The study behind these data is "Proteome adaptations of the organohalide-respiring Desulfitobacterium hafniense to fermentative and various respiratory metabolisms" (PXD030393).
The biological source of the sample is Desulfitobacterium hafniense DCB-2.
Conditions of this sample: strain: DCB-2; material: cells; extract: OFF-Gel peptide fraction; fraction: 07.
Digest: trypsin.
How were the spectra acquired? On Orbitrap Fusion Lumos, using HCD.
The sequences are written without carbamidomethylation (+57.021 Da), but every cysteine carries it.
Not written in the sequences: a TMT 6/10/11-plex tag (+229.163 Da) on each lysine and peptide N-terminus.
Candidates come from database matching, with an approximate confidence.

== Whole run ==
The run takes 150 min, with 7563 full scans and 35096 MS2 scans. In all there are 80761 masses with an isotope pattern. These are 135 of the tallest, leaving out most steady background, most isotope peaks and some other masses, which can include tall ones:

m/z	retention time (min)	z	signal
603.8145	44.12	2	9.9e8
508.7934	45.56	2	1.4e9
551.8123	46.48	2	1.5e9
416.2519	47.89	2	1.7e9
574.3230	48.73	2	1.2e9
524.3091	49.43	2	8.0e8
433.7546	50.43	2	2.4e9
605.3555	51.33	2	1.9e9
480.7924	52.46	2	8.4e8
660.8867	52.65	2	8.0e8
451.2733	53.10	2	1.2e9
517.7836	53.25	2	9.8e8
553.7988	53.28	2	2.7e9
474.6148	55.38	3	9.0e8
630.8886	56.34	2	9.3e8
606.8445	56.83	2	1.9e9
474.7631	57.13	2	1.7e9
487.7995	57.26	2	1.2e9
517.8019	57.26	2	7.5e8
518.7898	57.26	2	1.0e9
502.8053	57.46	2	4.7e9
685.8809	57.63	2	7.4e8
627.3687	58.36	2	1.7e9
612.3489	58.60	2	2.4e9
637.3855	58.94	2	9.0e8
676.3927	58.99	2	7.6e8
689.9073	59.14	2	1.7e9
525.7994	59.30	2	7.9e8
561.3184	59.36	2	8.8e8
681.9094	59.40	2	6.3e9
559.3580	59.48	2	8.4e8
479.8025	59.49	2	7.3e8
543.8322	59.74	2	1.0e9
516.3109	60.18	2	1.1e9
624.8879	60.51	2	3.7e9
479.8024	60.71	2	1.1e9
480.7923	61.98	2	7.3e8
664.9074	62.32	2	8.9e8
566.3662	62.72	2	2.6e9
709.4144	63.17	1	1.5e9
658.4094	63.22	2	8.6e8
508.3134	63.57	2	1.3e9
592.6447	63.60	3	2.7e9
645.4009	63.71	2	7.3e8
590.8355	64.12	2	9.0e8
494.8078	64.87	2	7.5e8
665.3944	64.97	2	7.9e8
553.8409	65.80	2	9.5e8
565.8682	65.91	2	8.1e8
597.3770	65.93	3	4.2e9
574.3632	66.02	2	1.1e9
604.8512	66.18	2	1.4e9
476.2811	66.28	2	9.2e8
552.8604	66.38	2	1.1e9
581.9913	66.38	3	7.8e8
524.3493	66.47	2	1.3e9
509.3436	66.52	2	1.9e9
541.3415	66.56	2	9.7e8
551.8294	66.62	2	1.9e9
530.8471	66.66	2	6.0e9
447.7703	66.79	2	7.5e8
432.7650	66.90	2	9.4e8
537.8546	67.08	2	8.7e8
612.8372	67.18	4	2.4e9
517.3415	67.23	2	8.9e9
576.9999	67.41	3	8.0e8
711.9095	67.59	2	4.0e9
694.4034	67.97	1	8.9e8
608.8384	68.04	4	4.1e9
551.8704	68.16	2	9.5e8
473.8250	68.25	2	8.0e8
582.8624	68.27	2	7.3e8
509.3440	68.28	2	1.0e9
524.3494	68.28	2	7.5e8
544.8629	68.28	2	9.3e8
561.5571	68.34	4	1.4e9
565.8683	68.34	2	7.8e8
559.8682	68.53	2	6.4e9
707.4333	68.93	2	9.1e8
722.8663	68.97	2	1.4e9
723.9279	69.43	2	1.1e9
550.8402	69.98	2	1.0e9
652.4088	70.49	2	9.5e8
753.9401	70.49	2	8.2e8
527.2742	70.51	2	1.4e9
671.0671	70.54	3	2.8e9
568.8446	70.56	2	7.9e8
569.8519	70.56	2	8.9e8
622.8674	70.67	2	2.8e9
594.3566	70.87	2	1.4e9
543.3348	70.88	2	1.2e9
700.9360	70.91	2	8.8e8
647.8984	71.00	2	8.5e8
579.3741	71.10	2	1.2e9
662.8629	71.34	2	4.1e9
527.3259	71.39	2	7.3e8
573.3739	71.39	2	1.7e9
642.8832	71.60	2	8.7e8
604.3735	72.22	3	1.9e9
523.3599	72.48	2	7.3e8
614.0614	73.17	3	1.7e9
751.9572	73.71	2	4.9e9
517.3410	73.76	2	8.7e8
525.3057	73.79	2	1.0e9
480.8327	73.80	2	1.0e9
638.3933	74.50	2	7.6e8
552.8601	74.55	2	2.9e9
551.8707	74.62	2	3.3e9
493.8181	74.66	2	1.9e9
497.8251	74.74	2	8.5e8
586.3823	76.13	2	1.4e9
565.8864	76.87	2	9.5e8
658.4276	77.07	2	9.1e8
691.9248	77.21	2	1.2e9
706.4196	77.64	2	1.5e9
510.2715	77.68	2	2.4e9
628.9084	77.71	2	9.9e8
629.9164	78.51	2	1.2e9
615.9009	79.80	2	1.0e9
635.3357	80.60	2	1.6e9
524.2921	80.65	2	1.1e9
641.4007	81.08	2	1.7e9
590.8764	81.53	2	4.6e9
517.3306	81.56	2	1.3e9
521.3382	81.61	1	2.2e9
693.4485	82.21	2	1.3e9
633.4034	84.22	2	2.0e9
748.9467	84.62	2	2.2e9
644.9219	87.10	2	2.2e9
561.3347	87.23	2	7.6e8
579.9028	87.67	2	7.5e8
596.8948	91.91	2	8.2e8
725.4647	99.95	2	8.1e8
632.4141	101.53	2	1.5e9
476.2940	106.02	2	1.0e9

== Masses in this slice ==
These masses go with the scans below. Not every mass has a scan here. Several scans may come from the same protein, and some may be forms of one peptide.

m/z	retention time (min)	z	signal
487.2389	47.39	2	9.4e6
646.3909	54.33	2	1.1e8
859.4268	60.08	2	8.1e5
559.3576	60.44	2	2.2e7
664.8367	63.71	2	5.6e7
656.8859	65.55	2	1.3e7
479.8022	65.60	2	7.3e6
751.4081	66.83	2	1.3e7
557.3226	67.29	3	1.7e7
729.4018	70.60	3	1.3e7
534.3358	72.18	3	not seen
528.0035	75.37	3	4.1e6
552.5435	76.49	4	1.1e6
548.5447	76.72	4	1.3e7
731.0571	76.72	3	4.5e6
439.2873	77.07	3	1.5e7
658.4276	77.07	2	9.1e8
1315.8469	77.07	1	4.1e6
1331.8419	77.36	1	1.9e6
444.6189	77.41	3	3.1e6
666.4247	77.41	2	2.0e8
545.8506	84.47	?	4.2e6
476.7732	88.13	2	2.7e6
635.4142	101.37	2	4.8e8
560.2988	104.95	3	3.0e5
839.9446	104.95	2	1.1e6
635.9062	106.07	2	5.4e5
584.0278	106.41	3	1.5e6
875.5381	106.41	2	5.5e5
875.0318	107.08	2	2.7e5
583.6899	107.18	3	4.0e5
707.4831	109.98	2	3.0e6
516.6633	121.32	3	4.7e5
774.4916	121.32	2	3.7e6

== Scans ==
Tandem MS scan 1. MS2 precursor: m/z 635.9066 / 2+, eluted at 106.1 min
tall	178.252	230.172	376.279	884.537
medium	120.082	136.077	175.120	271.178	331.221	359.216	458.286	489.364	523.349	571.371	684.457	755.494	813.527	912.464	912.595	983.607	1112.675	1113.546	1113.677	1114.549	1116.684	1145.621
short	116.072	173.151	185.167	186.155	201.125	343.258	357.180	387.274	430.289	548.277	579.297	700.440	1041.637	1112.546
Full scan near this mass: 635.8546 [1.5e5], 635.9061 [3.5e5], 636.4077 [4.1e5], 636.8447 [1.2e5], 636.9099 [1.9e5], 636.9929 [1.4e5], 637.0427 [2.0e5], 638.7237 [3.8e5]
Sequence: EVLLAQ[+0.9840]VLR (99%)
From: Large ribosomal subunit protein uL10 (rplJ, B8G1V2)
Peak identities: 230.172: cleaved tag, 884.537: b6, 175.120: y1, 359.216: b1, 571.371: b3, 684.457: b4, 331.221: a1, 755.494: b5, 458.286: b2, 912.595: y8, 271.178: y2-NH3, 983.607: b7, 813.527: y7, 700.440: y6, 387.274: y3, 430.289: a2

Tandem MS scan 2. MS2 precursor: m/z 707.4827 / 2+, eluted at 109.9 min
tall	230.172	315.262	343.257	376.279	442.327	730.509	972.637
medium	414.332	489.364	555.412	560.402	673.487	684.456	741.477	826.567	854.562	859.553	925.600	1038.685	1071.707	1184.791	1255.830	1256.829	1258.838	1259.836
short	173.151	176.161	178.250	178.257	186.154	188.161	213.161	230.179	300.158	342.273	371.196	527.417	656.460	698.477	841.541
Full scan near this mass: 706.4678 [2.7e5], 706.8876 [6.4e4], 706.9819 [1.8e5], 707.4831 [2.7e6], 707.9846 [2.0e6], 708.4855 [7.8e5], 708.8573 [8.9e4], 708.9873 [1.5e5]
Sequence: LVIEGLALK (99%)
From: DNA-directed DNA polymerase (Dhaf_0061, B8FY25)
Peak identities: 230.172: cleaved tag, 343.257: b1, 442.327: b2, 376.279: y1, 730.509: y5, 972.637: y7, 315.262: a1, 859.553: y6, 925.600: b7, 741.477: b5, 684.456: b4, 555.412: b3, 560.402: y3, 1071.707: y8, 854.562: b6, 489.364: y2, 826.567: a6, 414.332: a2, 1038.685: b8, 673.487: y4, 841.541: y6-H2O, 656.460: y4-NH3, 300.158: internal IEG, 527.417: a3, 698.477: precursor-H2O 2+, 371.196: internal EGLA, 213.161: internal VI

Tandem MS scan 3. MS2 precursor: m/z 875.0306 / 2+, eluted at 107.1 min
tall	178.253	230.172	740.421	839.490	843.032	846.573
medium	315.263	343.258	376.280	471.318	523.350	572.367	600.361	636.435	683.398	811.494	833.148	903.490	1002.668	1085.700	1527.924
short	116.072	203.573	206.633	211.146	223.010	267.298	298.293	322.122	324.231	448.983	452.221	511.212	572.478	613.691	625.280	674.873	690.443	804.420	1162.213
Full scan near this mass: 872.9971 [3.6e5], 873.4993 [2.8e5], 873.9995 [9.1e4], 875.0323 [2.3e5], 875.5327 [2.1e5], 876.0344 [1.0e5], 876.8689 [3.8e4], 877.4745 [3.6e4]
Sequence: LQEM[+15.9949]GVPILFK (99%)
From: Fumarate reductase/succinate dehydrogenase flavoprotein domain protein (Dhaf_2507, B8FUC1)
Peak identities: 846.573: y5, 230.172: cleaved tag, 843.032: precursor-CH4SO 2+, 740.421: b5-CH4SO, 839.490: b6-CH4SO, 376.280: y1, 523.350: y2, 600.361: b3, 572.367: a3, 636.435: y3, 471.318: b2, 343.258: b1, 315.263: a1, 903.490: b6, 683.398: b4-CH4SO, 1085.700: y8-CH4SO, 1002.668: y7, 804.420: b5, 324.231: internal PIL

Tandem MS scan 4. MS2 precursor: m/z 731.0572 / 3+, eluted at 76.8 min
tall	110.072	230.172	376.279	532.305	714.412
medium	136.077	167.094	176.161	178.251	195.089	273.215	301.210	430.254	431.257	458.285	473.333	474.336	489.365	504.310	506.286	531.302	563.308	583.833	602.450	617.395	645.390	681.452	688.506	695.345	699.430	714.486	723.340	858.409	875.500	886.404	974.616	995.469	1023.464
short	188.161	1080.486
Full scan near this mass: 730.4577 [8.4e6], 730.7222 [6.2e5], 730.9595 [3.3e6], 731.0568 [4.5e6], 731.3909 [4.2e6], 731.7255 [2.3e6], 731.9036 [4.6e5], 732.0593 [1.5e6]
Sequence: FEGCYHGHGDSLLIK (99%)
From: Glutamate-1-semialdehyde 2,1-aminomutase (hemL, B8G2L6)
Peak identities: 230.172: cleaved tag, 110.072: immonium H, 376.279: y1, 723.340: b4, 489.365: y2, 886.404: b5, 858.409: a5, 695.345: a4, 602.450: y3, 136.077: immonium Y, 974.616: y7, 995.469: a6, 1023.464: b6, 563.308: b3, 506.286: b2, 1080.486: b7

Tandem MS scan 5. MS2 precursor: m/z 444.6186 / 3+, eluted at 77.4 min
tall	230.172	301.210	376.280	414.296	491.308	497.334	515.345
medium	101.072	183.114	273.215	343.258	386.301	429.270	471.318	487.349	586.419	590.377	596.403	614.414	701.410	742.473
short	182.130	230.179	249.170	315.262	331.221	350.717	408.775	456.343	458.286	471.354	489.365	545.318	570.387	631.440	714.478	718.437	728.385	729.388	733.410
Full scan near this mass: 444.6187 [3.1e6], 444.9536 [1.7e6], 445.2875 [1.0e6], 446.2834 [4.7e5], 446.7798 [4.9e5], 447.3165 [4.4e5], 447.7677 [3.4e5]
Sequence: ALTVQVDK (99%)
From: Large ribosomal subunit protein uL15 (rplO, B8G1Y5)
Peak identities: 515.345: b3, 491.308: y2, 376.280: y1, 414.296: b2, 497.334: b3-H2O, 230.172: cleaved tag, 301.210: b1, 590.377: y3, 614.414: b4, 701.410: y4-NH3, 101.072: immonium Q, 487.349: a3, 742.473: b5, 596.403: b4-H2O, 273.215: a1, 386.301: a2, 586.419: a4, 718.437: y4, 350.717: y4-H2O 2+, 714.478: a5

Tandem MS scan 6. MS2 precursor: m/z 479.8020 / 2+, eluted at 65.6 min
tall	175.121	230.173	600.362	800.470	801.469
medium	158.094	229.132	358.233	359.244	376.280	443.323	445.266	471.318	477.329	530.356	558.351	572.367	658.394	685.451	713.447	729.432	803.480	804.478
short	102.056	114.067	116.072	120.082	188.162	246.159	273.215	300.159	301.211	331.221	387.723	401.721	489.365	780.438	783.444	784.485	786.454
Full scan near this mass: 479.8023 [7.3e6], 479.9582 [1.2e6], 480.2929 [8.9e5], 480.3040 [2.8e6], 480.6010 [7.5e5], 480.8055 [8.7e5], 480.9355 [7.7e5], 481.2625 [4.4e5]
Sequence: AGLEIAR (99%)
From: DNA-directed DNA polymerase (Dhaf_0061, B8FY25)
Peak identities: 600.362: b4, 175.121: y1, 230.173: cleaved tag, 471.318: b3, 713.447: b5, 572.367: a4, 359.244: y3, 158.094: y1-NH3, 658.394: y6, 229.132: y2-NH3, 358.233: b2, 443.323: a3, 685.451: a5, 301.211: b1, 273.215: a1, 246.159: y2, 102.056: immonium E, 784.485: b6, 300.159: internal GLE

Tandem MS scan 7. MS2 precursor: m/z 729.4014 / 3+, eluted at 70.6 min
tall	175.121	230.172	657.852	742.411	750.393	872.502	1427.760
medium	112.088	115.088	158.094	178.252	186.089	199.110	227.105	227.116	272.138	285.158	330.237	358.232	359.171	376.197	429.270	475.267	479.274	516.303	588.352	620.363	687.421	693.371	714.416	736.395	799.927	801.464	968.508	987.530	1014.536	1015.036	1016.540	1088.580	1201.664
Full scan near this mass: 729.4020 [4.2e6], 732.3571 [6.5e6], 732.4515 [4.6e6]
Sequence: QASSRPELTDANVIVSGGR (99%)
From: Electron transfer flavoprotein alpha/beta-subunit (Dhaf_4534, B8FWN7)
Peak identities: 750.393: b12 2+, 872.502: y9, 657.852: b10 2+, 230.172: cleaved tag, 742.411: b5-NH3, 1427.760: y14, 175.121: y1, 693.371: b11 2+, 158.094: y1-NH3, 227.105: internal PE, 358.232: b1, 1088.580: y11, 588.352: y6, 475.267: y5, 968.508: b7-NH3, 429.270: b2, 376.197: y4, 516.303: b3, 359.171: y4-NH3, 987.530: y10, 1201.664: y12, 330.237: a1, 799.927: b13 2+, 687.421: y7, 801.464: y8, 285.158: internal ANV, 272.138: y3-NH3, 199.110: internal PE-CO, 112.088: immonium R-NH3, 186.089: internal AN

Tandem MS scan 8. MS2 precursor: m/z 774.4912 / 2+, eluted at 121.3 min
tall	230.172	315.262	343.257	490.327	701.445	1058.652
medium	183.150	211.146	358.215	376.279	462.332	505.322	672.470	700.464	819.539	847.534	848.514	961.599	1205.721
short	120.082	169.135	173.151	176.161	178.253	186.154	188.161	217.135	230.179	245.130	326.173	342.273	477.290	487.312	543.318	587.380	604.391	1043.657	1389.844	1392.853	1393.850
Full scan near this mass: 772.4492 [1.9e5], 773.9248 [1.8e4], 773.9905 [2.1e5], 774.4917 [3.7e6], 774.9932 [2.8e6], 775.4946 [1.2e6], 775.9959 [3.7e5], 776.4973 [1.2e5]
Sequence: LFPLFPVEK (99%)
From: DNA-directed DNA polymerase (Dhaf_0061, B8FY25)
Peak identities: 701.445: y4, 230.172: cleaved tag, 343.257: b1, 490.327: b2, 1058.652: y7, 315.262: a1, 848.514: y5, 376.279: y1, 700.464: b4, 505.322: y2, 462.332: a2, 847.534: b5, 819.539: a5, 1205.721: y8, 211.146: internal PL, 672.470: a4, 358.215: internal FPL, 961.599: y6, 183.150: internal PL-CO, 245.130: internal FP, 587.380: b3, 604.391: y3, 217.135: internal FP-CO, 326.173: internal PVE, 120.082: immonium F, 487.312: y2-H2O, 1043.657: b7

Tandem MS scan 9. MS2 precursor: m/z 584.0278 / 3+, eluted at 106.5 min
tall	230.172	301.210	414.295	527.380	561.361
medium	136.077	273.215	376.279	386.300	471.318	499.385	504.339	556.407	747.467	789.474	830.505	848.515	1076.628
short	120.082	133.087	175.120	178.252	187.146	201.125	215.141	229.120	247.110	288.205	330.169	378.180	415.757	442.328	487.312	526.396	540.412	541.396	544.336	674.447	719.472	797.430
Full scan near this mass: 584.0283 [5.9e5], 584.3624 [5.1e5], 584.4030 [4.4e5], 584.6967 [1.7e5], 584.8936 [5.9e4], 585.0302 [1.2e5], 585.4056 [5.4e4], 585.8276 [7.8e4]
Sequence: ALGLYTLDIGQK (99%)
From: NAD-dependent glycerol-3-phosphate dehydrogenase domain protein (Dhaf_0154, B8FZD9)
Peak identities: 414.295: b2, 301.210: b1, 230.172: cleaved tag, 561.361: y3, 386.300: a2, 376.279: y1, 471.318: b3, 747.467: b5, 136.077: immonium Y, 273.215: a1, 1076.628: b8, 848.515: b6, 830.505: b6-H2O, 504.339: y2, 789.474: y5, 674.447: y4, 201.125: internal LD-CO, 187.146: internal TL-CO, 719.472: a5, 330.169: internal TLD, 544.336: y3-NH3, 229.120: internal LD, 487.312: y2-NH3, 215.141: internal TL

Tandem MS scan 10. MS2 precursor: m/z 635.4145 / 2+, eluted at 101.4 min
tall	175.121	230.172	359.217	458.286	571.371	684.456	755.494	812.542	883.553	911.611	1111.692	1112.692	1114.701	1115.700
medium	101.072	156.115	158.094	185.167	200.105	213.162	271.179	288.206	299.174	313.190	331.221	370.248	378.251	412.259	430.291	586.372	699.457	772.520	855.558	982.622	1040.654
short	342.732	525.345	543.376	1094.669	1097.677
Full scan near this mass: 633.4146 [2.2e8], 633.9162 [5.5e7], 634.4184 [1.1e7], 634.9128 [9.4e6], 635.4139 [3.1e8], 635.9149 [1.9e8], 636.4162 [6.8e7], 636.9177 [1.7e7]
Against scan 1, this peptide measures about 0.98 Da lighter. Recurring here: that scan's b1, b2, b3, b4, b5 and y1. Shifted by that mass: that scan's b6 to 883.553, b7 to 982.622, y6 to 699.457, y7 to 812.542, y8 to 911.611.
Sequence: EVLLAQVLR (99%)
From: Large ribosomal subunit protein uL10 (rplJ, B8G1V2)
Peak identities: 684.456: b4, 571.371: b3, 755.494: b5, 175.121: y1, 883.553: b6, 359.217: b1, 911.611: y8, 458.286: b2, 230.172: cleaved tag, 812.542: y7, 331.221: a1, 271.179: y2-NH3, 699.457: y6, 982.622: b7, 586.372: y5, 158.094: y1-NH3, 430.291: a2, 200.105: internal AQ, 313.190: internal LAQ, 855.558: a6, 213.162: internal VL, 288.206: y2, 101.072: immonium Q, 185.167: internal VL-CO, 299.174: internal AQV, 370.248: y3-NH3, 412.259: internal LAQV, 543.376: a3

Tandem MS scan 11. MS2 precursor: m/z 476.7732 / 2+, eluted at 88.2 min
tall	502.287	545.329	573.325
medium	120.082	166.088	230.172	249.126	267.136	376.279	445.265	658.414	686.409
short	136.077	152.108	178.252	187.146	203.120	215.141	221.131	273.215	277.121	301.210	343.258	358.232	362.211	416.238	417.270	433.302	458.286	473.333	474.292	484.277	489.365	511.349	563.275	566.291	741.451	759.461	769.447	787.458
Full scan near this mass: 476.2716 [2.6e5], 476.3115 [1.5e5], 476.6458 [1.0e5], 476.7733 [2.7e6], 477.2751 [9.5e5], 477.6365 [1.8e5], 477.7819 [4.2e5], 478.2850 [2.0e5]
Sequence: AGSGALTF (99%)
From: Glutamate-1-semialdehyde 2,1-aminomutase (hemL, B8G2L6)
Peak identities: 573.325: b5, 545.329: a5, 502.287: b4, 166.088: y1, 120.082: immonium F, 686.409: b6, 230.172: cleaved tag, 658.414: a6, 267.136: y2, 249.126: y2-H2O, 445.265: b3, 301.210: b1, 474.292: a4, 358.232: b2, 273.215: a1, 417.270: a3, 215.141: internal LT, 769.447: b7-H2O, 484.277: b4-H2O, 787.458: b7, 362.211: y3-H2O, 187.146: internal LT-CO, 759.461: a7

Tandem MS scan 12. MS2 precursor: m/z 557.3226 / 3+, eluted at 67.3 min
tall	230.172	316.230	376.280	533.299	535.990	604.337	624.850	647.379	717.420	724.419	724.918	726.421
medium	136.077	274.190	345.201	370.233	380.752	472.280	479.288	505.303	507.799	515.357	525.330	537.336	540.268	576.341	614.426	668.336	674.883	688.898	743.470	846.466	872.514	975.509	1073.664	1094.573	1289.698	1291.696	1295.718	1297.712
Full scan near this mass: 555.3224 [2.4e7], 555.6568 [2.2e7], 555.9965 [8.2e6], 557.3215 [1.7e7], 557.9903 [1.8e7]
Sequence: M[+15.9949]GYALEEVRK (99%)
From: Large ribosomal subunit protein uL10 (rplJ, B8G1V2)
Peak identities: 535.990: precursor-CH4SO 3+, 230.172: cleaved tag, 604.337: b4-CH4SO, 316.230: y3 2+, 647.379: y9 2+, 376.280: y1, 533.299: b3-CH4SO, 717.420: b5-CH4SO, 846.466: b6-CH4SO, 515.357: y2-NH3, 975.509: b7-CH4SO, 614.426: y3-NH3, 743.470: y4-NH3, 872.514: y5-NH3, 380.752: y4 2+, 136.077: immonium Y, 668.336: b4, 537.336: y7 2+, 1073.664: y7, 370.233: b2-CH4SO

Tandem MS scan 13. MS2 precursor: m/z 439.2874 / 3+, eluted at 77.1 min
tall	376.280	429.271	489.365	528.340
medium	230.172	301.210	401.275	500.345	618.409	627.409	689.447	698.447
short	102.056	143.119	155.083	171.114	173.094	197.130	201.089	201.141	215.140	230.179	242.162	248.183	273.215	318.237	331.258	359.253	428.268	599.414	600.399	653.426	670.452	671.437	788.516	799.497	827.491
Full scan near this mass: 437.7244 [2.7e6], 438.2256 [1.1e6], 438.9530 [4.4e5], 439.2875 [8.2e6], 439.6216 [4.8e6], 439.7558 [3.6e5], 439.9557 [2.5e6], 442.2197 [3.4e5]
Sequence: AQVVAEIK (99%)
From: Large ribosomal subunit protein uL10 (rplJ, B8G1V2)
Peak identities: 429.271: b2, 528.340: b3, 376.280: y1, 489.365: y2, 500.345: a3, 689.447: y4, 627.409: b4, 301.210: b1, 230.172: cleaved tag, 618.409: y3, 698.447: b5, 401.275: a2, 173.094: internal AE-CO, 600.399: y3-H2O, 201.089: internal AE, 827.491: b6, 102.056: immonium E, 273.215: a1, 599.414: a4, 671.437: y4-H2O, 799.497: a6, 171.114: internal VA, 359.253: y1-NH3, 143.119: internal VA-CO, 788.516: y5, 670.452: a5

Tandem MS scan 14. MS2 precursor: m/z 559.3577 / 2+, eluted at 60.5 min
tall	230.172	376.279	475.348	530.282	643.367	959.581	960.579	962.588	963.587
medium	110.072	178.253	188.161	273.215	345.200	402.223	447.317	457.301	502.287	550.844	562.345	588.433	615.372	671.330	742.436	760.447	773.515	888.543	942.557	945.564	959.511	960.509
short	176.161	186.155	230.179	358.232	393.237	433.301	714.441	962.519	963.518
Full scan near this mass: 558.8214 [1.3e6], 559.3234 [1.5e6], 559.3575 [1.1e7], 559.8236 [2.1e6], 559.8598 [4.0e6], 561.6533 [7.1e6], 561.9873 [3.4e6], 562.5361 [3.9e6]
Sequence: AGVVEGK (98%)
From: Large ribosomal subunit protein uL10 (rplJ, B8G1V2)
Peak identities: 230.172: cleaved tag, 376.279: y1, 742.436: b6, 550.844: precursor-NH3 2+, 273.215: a1, 457.301: b3, 562.345: y3, 714.441: a6, 358.232: b2, 433.301: y2

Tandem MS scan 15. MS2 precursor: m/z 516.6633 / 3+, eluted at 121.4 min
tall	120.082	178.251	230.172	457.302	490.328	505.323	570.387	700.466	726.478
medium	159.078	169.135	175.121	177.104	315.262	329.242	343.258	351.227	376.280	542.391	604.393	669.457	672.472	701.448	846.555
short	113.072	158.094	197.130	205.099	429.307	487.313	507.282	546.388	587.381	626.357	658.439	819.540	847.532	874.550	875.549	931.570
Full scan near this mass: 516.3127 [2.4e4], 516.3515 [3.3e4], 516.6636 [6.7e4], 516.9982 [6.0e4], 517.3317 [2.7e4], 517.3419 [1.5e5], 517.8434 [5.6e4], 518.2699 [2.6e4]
Same neutral mass as scan 8, at another charge and at about the same time. Recurring here: scan 8's b2, b3, b4, b5, y1, y2, y3 and y4.
Sequence: LFPLFPVEK (99%)
From: DNA-directed DNA polymerase (Dhaf_0061, B8FY25)
Peak identities: 120.082: immonium F, 230.172: cleaved tag, 490.328: b2, 505.323: y2, 700.466: b4, 376.280: y1, 604.393: y3, 343.258: b1, 701.448: y4, 169.135: internal PV-CO, 315.262: a1, 351.227: y4 2+, 672.472: a4, 197.130: internal PV, 587.381: b3, 819.540: a5, 847.532: b5, 487.313: y2-H2O

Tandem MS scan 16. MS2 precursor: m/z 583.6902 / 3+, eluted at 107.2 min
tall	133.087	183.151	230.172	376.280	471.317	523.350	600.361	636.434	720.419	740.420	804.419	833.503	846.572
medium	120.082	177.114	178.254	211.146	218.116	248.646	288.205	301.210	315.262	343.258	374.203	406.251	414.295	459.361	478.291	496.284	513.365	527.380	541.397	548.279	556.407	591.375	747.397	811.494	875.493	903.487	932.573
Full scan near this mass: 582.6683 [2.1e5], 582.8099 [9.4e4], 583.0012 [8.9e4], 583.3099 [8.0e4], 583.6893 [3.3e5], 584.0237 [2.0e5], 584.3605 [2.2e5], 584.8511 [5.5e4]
The same neutral mass as scan 3, at another charge and at about the same time. Recurring here: scan 3's b2, b3, b5, b6, y1, y2, y3 and y5.
Sequence: LQEM[+15.9949]GVPILFK (99%)
From: Fumarate reductase/succinate dehydrogenase flavoprotein domain protein (Dhaf_2507, B8FUC1)
Peak identities: 230.172: cleaved tag, 523.350: y2, 636.434: y3, 846.572: y5, 376.280: y1, 804.419: b5, 600.361: b3, 471.317: b2, 740.420: b5-CH4SO, 343.258: b1, 120.082: immonium F, 903.487: b6, 315.262: a1, 875.493: a6, 747.397: b4

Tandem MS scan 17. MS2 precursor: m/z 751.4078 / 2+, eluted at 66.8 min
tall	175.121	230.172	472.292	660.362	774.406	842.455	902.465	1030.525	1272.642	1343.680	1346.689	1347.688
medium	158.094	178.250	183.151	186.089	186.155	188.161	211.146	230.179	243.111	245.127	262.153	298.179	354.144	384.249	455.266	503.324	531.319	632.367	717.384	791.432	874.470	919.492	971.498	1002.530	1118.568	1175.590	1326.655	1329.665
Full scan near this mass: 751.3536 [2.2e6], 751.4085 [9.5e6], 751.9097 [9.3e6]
Sequence: PGFEGGQQPLSR (99%)
From: Large ribosomal subunit protein uL15 (rplO, B8G1Y5)
Peak identities: 230.172: cleaved tag, 842.455: y8, 902.465: b7, 175.121: y1, 472.292: y4, 660.362: b4, 1030.525: b8, 774.406: b6, 455.266: y4-NH3, 531.319: b3, 183.151: internal PL-CO, 874.470: a7, 717.384: b5, 245.127: y2-NH3, 503.324: a3, 384.249: b2, 1175.590: y11, 1002.530: a8, 243.111: internal GGQ, 158.094: y1-NH3, 211.146: internal PL, 971.498: y9, 632.367: a4, 1118.568: y10, 186.089: internal GQ, 262.153: y2, 298.179: internal PLS

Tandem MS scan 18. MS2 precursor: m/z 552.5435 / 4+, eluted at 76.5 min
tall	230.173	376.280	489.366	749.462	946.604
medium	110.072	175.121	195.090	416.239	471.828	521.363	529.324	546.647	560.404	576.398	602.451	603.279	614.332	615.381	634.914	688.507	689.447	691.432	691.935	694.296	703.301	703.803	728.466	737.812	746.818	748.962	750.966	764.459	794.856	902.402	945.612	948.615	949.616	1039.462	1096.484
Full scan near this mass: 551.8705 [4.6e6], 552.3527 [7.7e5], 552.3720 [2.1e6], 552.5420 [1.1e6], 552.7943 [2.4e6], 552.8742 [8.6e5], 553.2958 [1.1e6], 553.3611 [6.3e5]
Sequence: FEGCYH[+15.9949]GHGDSLLIK (30%)
From: Glutamate-1-semialdehyde 2,1-aminomutase (hemL, B8G2L6), if the peptide is right
Peak identities: 376.280: y1, 489.366: y2, 230.173: cleaved tag, 737.812: b11-H2O 2+, 110.072: immonium H, 602.451: y3, 703.803: b10 2+ M+1, 703.301: b10 2+, 746.818: b11 2+, 1039.462: b6, 694.296: b10-H2O 2+, 1096.484: b7

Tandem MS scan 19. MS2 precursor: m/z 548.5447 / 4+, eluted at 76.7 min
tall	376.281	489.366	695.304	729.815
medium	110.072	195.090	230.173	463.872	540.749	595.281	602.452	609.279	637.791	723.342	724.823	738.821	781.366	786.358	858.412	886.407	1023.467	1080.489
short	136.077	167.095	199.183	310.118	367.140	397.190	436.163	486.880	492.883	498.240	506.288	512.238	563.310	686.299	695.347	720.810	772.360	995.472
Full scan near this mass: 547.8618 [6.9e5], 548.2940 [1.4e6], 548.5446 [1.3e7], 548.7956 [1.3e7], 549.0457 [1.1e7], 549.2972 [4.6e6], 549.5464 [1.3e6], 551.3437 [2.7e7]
The same neutral mass as scan 4, at another charge and at about the same time. Recurring here: scan 4's b3, b4, b5, b6, b7, y1, y2 and y3.
Sequence: FEGCYHGHGDSLLIK (99%)
From: Glutamate-1-semialdehyde 2,1-aminomutase (hemL, B8G2L6)
Peak identities: 376.281: y1, 489.366: y2, 729.815: b11-H2O 2+, 695.304: b10 2+, 602.452: y3, 738.821: b11 2+, 886.407: b5, 230.173: cleaved tag, 110.072: immonium H, 723.342: b4, 1023.467: b6, 463.872: b10 3+, 609.279: b8 2+, 1080.489: b7, 195.090: internal HG, 637.791: b9 2+, 786.358: b12-H2O 2+, 858.412: a5, 540.749: b7 2+, 506.288: b2, 995.472: a6, 563.310: b3, 136.077: immonium Y, 367.140: internal GHGD, 492.883: b11 3+, 695.347: a4, 512.238: b6 2+, 686.299: b10-H2O 2+, 167.095: internal HG-CO, 310.118: internal HGD

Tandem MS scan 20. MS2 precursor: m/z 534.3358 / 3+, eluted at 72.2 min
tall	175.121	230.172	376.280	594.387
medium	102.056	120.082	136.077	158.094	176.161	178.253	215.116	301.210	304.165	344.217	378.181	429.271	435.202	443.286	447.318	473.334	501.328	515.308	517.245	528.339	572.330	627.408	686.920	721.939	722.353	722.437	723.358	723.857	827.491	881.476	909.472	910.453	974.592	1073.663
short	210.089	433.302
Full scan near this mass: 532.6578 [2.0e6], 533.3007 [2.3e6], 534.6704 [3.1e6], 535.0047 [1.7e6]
Against scan 13, the neutral mass is about 285.15 Da heavier. The peaks in common include that scan's b1, b2, b3, b4 and b6. Moved by the same mass: scan 13's y4 to 974.592 (y6 here), y5 to 1073.663 (y7 here).
Sequence: AQVVAEIKER (99%)
From: Large ribosomal subunit protein uL10 (rplJ, B8G1V2)
Peak identities: 230.172: cleaved tag, 175.121: y1, 528.339: b3, 429.271: b2, 158.094: y1-NH3, 827.491: b6, 627.408: b4, 301.210: b1, 974.592: y6, 1073.663: y7, 304.165: y2, 102.056: immonium E

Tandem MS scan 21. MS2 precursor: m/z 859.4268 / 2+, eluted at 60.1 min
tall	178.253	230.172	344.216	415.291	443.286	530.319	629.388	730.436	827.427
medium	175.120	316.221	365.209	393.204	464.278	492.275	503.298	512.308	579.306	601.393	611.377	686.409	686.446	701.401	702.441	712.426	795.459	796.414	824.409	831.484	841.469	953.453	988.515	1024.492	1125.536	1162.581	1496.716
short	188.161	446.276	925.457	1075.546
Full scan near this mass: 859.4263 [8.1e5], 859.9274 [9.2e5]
Sequence: M[+31.9898]VSSGTEATM[+15.9949]SALR (40%)
From: Glutamate-1-semialdehyde 2,1-aminomutase (hemL, B8G2L6), if the peptide is right
Peak identities: 230.172: cleaved tag, 827.427: precursor-CH4SO 2+, 393.204: b1, 953.453: b7, 175.120: y1, 1024.492: b8, 464.278: a2, 701.401: y7-CH4SO, 1162.581: y12-CH4SO, 824.409: b6, 579.306: b3, 988.515: y10-CH4SO, 796.414: a6, 492.275: b2, 1125.536: b9, 365.209: a1, 446.276: y4, 1075.546: y11-CH4SO, 925.457: a7

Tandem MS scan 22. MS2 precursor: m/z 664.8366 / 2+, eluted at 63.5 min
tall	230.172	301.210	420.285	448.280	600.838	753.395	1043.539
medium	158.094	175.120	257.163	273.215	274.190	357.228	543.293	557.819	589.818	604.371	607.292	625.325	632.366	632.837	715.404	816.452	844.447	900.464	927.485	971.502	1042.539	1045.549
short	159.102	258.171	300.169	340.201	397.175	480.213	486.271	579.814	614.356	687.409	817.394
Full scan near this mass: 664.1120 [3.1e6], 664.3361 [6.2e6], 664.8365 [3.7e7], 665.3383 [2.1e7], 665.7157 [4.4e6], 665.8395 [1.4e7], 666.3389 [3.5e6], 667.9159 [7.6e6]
Sequence: AFPSM[+15.9949]EM[+15.9949]VR (99%)
From: Glutamate-1-semialdehyde 2,1-aminomutase (hemL, B8G2L6)
Peak identities: 448.280: b2, 301.210: b1, 230.172: cleaved tag, 420.285: a2, 175.120: y1, 273.215: a1, 844.447: b6-CH4SO, 632.366: b4, 357.228: y3-CH4SO, 715.404: b5-CH4SO, 274.190: y2, 604.371: a4, 632.837: precursor-CH4SO 2+, 158.094: y1-NH3, 257.163: y2-NH3, 614.356: b4-H2O, 486.271: y4-CH4SO, 817.394: y7-CH4SO

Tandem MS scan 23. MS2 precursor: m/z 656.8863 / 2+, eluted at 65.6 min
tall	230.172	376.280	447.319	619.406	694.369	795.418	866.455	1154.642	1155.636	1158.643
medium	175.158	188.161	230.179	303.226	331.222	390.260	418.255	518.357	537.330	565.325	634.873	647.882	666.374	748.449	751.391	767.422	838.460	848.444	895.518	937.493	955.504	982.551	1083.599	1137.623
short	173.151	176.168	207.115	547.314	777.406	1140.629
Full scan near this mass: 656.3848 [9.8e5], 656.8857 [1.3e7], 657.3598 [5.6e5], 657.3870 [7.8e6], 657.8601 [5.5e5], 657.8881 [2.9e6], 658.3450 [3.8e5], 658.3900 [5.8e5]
Sequence: TSFETAAK (99%)
From: Aspartate carbamoyltransferase catalytic subunit (pyrB, B8FT13)
Peak identities: 230.172: cleaved tag, 694.369: b4, 795.418: b5, 376.280: y1, 619.406: y4, 866.455: b6, 447.319: y2, 982.551: y7, 418.255: b2, 518.357: y3, 331.222: b1, 537.330: a3, 937.493: b7, 666.374: a4, 565.325: b3, 748.449: y5, 303.226: a1, 895.518: y6, 767.422: a5, 390.260: a2, 838.460: a6, 647.882: precursor-H2O 2+, 848.444: b6-H2O, 777.406: b5-H2O, 547.314: b3-H2O

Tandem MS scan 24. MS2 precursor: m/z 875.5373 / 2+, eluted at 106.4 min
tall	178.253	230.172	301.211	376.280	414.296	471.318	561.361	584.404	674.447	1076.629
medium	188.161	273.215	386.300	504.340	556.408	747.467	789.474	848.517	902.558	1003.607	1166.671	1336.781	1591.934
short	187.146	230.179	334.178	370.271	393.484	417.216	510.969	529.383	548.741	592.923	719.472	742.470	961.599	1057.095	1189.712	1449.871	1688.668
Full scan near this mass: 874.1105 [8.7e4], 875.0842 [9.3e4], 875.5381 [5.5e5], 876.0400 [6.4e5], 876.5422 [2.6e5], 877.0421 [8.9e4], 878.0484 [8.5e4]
Same neutral mass as scan 9, at another charge and at about the same time. Recurring here: scan 9's b5, b6, b8, y1, y2, y3, y4 and y5.
Sequence: ALGLYTLDIGQK (99%)
From: NAD-dependent glycerol-3-phosphate dehydrogenase domain protein (Dhaf_0154, B8FZD9)
Peak identities: 230.172: cleaved tag, 1076.629: b8, 471.318: b3, 301.211: b1, 584.404: b4, 674.447: y4, 414.296: b2, 376.280: y1, 561.361: y3, 1003.607: y7, 747.467: b5, 848.517: b6, 273.215: a1, 1336.781: y10, 556.408: a4, 789.474: y5, 504.340: y2, 902.558: y6, 1166.671: y8, 386.300: a2, 961.599: b7, 719.472: a5, 1449.871: y11, 1189.712: b9, 334.178: internal GLY

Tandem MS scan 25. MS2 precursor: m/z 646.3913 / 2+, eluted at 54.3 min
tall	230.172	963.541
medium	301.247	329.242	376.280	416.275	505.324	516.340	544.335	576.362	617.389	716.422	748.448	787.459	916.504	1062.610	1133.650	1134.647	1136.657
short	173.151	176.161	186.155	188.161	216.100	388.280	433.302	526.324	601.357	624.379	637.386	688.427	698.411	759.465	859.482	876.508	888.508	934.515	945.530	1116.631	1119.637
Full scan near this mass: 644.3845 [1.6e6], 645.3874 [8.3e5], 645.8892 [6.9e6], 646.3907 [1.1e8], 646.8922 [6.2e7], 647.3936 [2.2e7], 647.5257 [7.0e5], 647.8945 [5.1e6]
Sequence: VSQTAAEK (99%)
From: Large ribosomal subunit protein uL15 (rplO, B8G1Y5)
Peak identities: 230.172: cleaved tag, 963.541: y7, 301.247: a1, 329.242: b1, 376.280: y1, 716.422: b5, 576.362: y3, 748.448: y5, 544.335: b3, 416.275: b2, 916.504: b7, 787.459: b6, 505.324: y2, 516.340: a3, 876.508: y6, 688.427: a5, 388.280: a2, 637.386: precursor-H2O 2+, 216.100: internal SQ, 888.508: a7, 945.530: y7-H2O, 526.324: b3-H2O, 859.482: y6-NH3, 698.411: b5-H2O, 759.465: a6

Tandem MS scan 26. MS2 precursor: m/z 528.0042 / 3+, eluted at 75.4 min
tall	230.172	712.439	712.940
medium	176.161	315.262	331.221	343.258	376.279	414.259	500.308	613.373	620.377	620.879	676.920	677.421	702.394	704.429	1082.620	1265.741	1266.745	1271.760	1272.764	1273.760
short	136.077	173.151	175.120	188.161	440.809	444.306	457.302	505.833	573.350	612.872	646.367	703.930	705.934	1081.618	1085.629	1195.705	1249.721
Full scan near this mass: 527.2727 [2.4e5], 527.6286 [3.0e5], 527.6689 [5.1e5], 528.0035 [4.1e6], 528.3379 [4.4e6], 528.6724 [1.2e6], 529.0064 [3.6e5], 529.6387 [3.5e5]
Sequence: LTEEFKK (98%)
From: Electron transfer flavoprotein alpha/beta-subunit (Dhaf_4534, B8FWN7)
Peak identities: 230.172: cleaved tag, 376.279: y1, 620.879: y6 2+ M+1, 343.258: b1, 620.377: y6 2+, 702.394: b4, 315.262: a1, 573.350: b3, 440.809: y3 2+, 444.306: b2

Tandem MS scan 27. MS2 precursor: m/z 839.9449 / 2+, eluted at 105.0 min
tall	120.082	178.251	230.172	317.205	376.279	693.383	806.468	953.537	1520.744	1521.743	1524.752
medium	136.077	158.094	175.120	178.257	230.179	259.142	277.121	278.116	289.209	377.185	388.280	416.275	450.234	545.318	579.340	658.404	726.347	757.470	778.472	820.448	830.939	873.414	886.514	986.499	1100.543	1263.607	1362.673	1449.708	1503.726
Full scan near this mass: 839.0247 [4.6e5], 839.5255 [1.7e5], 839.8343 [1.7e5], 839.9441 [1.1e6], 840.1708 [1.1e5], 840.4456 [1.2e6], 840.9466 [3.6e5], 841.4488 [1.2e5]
Sequence: SVYNLFFESSTR (99%)
From: Aspartate carbamoyltransferase catalytic subunit (pyrB, B8FT13)
Peak identities: 230.172: cleaved tag, 693.383: b4, 806.468: b5, 317.205: b1, 953.537: b6, 120.082: immonium F, 450.234: y4, 175.120: y1, 1263.607: y10, 416.275: b2, 388.280: a2, 579.340: b3, 778.472: a5, 1100.543: y9, 873.414: y7, 259.142: y2-NH3, 278.116: internal YN, 289.209: a1, 986.499: y8, 1362.673: y11, 726.347: y6, 277.121: internal FE, 158.094: y1-NH3, 830.939: precursor-H2O 2+, 136.077: immonium Y, 377.185: internal VYN

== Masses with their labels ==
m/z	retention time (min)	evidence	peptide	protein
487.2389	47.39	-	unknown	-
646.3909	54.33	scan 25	VSQTAAEK	rplO
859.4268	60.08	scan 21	M[+31.9898]VSSGTEATM[+15.9949]SALR (only a guess)	hemL, if the peptide is right
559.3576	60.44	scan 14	AGVVEGK	rplJ
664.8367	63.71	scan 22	AFPSM[+15.9949]EM[+15.9949]VR	hemL
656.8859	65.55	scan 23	TSFETAAK	pyrB
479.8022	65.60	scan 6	AGLEIAR	DNA-directed DNA polymerase (B8FY25)
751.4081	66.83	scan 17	PGFEGGQQPLSR	rplO
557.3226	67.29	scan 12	M[+15.9949]GYALEEVRK	rplJ
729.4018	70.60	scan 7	QASSRPELTDANVIVSGGR	Electron transfer flavoprotein alpha/beta-subunit (B8FWN7)
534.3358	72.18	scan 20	AQVVAEIKER	rplJ
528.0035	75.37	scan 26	LTEEFKK	Electron transfer flavoprotein alpha/beta-subunit (B8FWN7)
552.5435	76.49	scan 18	FEGCYH[+15.9949]GHGDSLLIK (only a guess)	hemL, if the peptide is right
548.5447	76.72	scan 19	FEGCYHGHGDSLLIK	hemL
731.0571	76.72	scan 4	FEGCYHGHGDSLLIK	hemL
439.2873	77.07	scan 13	AQVVAEIK	rplJ
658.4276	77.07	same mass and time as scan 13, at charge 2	AQVVAEIK	rplJ
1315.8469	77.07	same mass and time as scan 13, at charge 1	AQVVAEIK	rplJ
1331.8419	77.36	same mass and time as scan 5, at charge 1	ALTVQVDK	rplO
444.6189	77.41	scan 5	ALTVQVDK	rplO
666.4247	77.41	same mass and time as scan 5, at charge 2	ALTVQVDK	rplO
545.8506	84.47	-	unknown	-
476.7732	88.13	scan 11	AGSGALTF	hemL
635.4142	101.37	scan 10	EVLLAQVLR	rplJ
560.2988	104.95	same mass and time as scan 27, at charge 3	SVYNLFFESSTR	pyrB
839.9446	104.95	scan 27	SVYNLFFESSTR	pyrB
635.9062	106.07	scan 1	EVLLAQ[+0.9840]VLR	rplJ
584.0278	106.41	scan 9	ALGLYTLDIGQK	NAD-dependent glycerol-3-phosphate dehydrogenase domain protein (B8FZD9)
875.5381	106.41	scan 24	ALGLYTLDIGQK	NAD-dependent glycerol-3-phosphate dehydrogenase domain protein (B8FZD9)
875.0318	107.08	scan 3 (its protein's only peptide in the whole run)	LQEM[+15.9949]GVPILFK	Fumarate reductase/succinate dehydrogenase flavoprotein domain protein (B8FUC1) (rests on one peptide)
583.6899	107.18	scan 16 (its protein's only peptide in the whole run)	LQEM[+15.9949]GVPILFK	Fumarate reductase/succinate dehydrogenase flavoprotein domain protein (B8FUC1) (rests on one peptide)
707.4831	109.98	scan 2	LVIEGLALK	DNA-directed DNA polymerase (B8FY25)
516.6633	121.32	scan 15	LFPLFPVEK	DNA-directed DNA polymerase (B8FY25)
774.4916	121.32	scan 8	LFPLFPVEK	DNA-directed DNA polymerase (B8FY25)

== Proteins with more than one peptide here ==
- Scans 1, 10, 12, 13, 14 and 20: 5 peptides of Large ribosomal subunit protein uL10 (rplJ, B8G1V2). These scans cover residues 8-17, 108-114, 131-139 and 159-168 of its 174 residues.
- Scans 2, 6, 8 and 15: 3 peptides of DNA-directed DNA polymerase (Dhaf_0061, B8FY25). These scans cover residues 34-40, 220-228 and 271-279 of its 282 residues.
- Scans 4, 11, 19 and 22: 3 peptides of Glutamate-1-semialdehyde 2,1-aminomutase (hemL, B8G2L6). These scans cover residues 106-114 and 142-164 of its 430 residues. Scans 18 and 21 may belong here too.
- Scans 5, 17 and 25: 3 peptides of Large ribosomal subunit protein uL15 (rplO, B8G1Y5). These scans cover residues 48-59 and 121-136 of its 147 residues.
- Scans 7 and 26: 2 peptides of Electron transfer flavoprotein alpha/beta-subunit (Dhaf_4534, B8FWN7). These scans cover residues 198-216 and 319-325 of its 328 residues.
- Scans 23 and 27: 2 peptides of Aspartate carbamoyltransferase catalytic subunit (pyrB, B8FT13). These scans cover residues 47-58 and 61-68 of its 312 residues.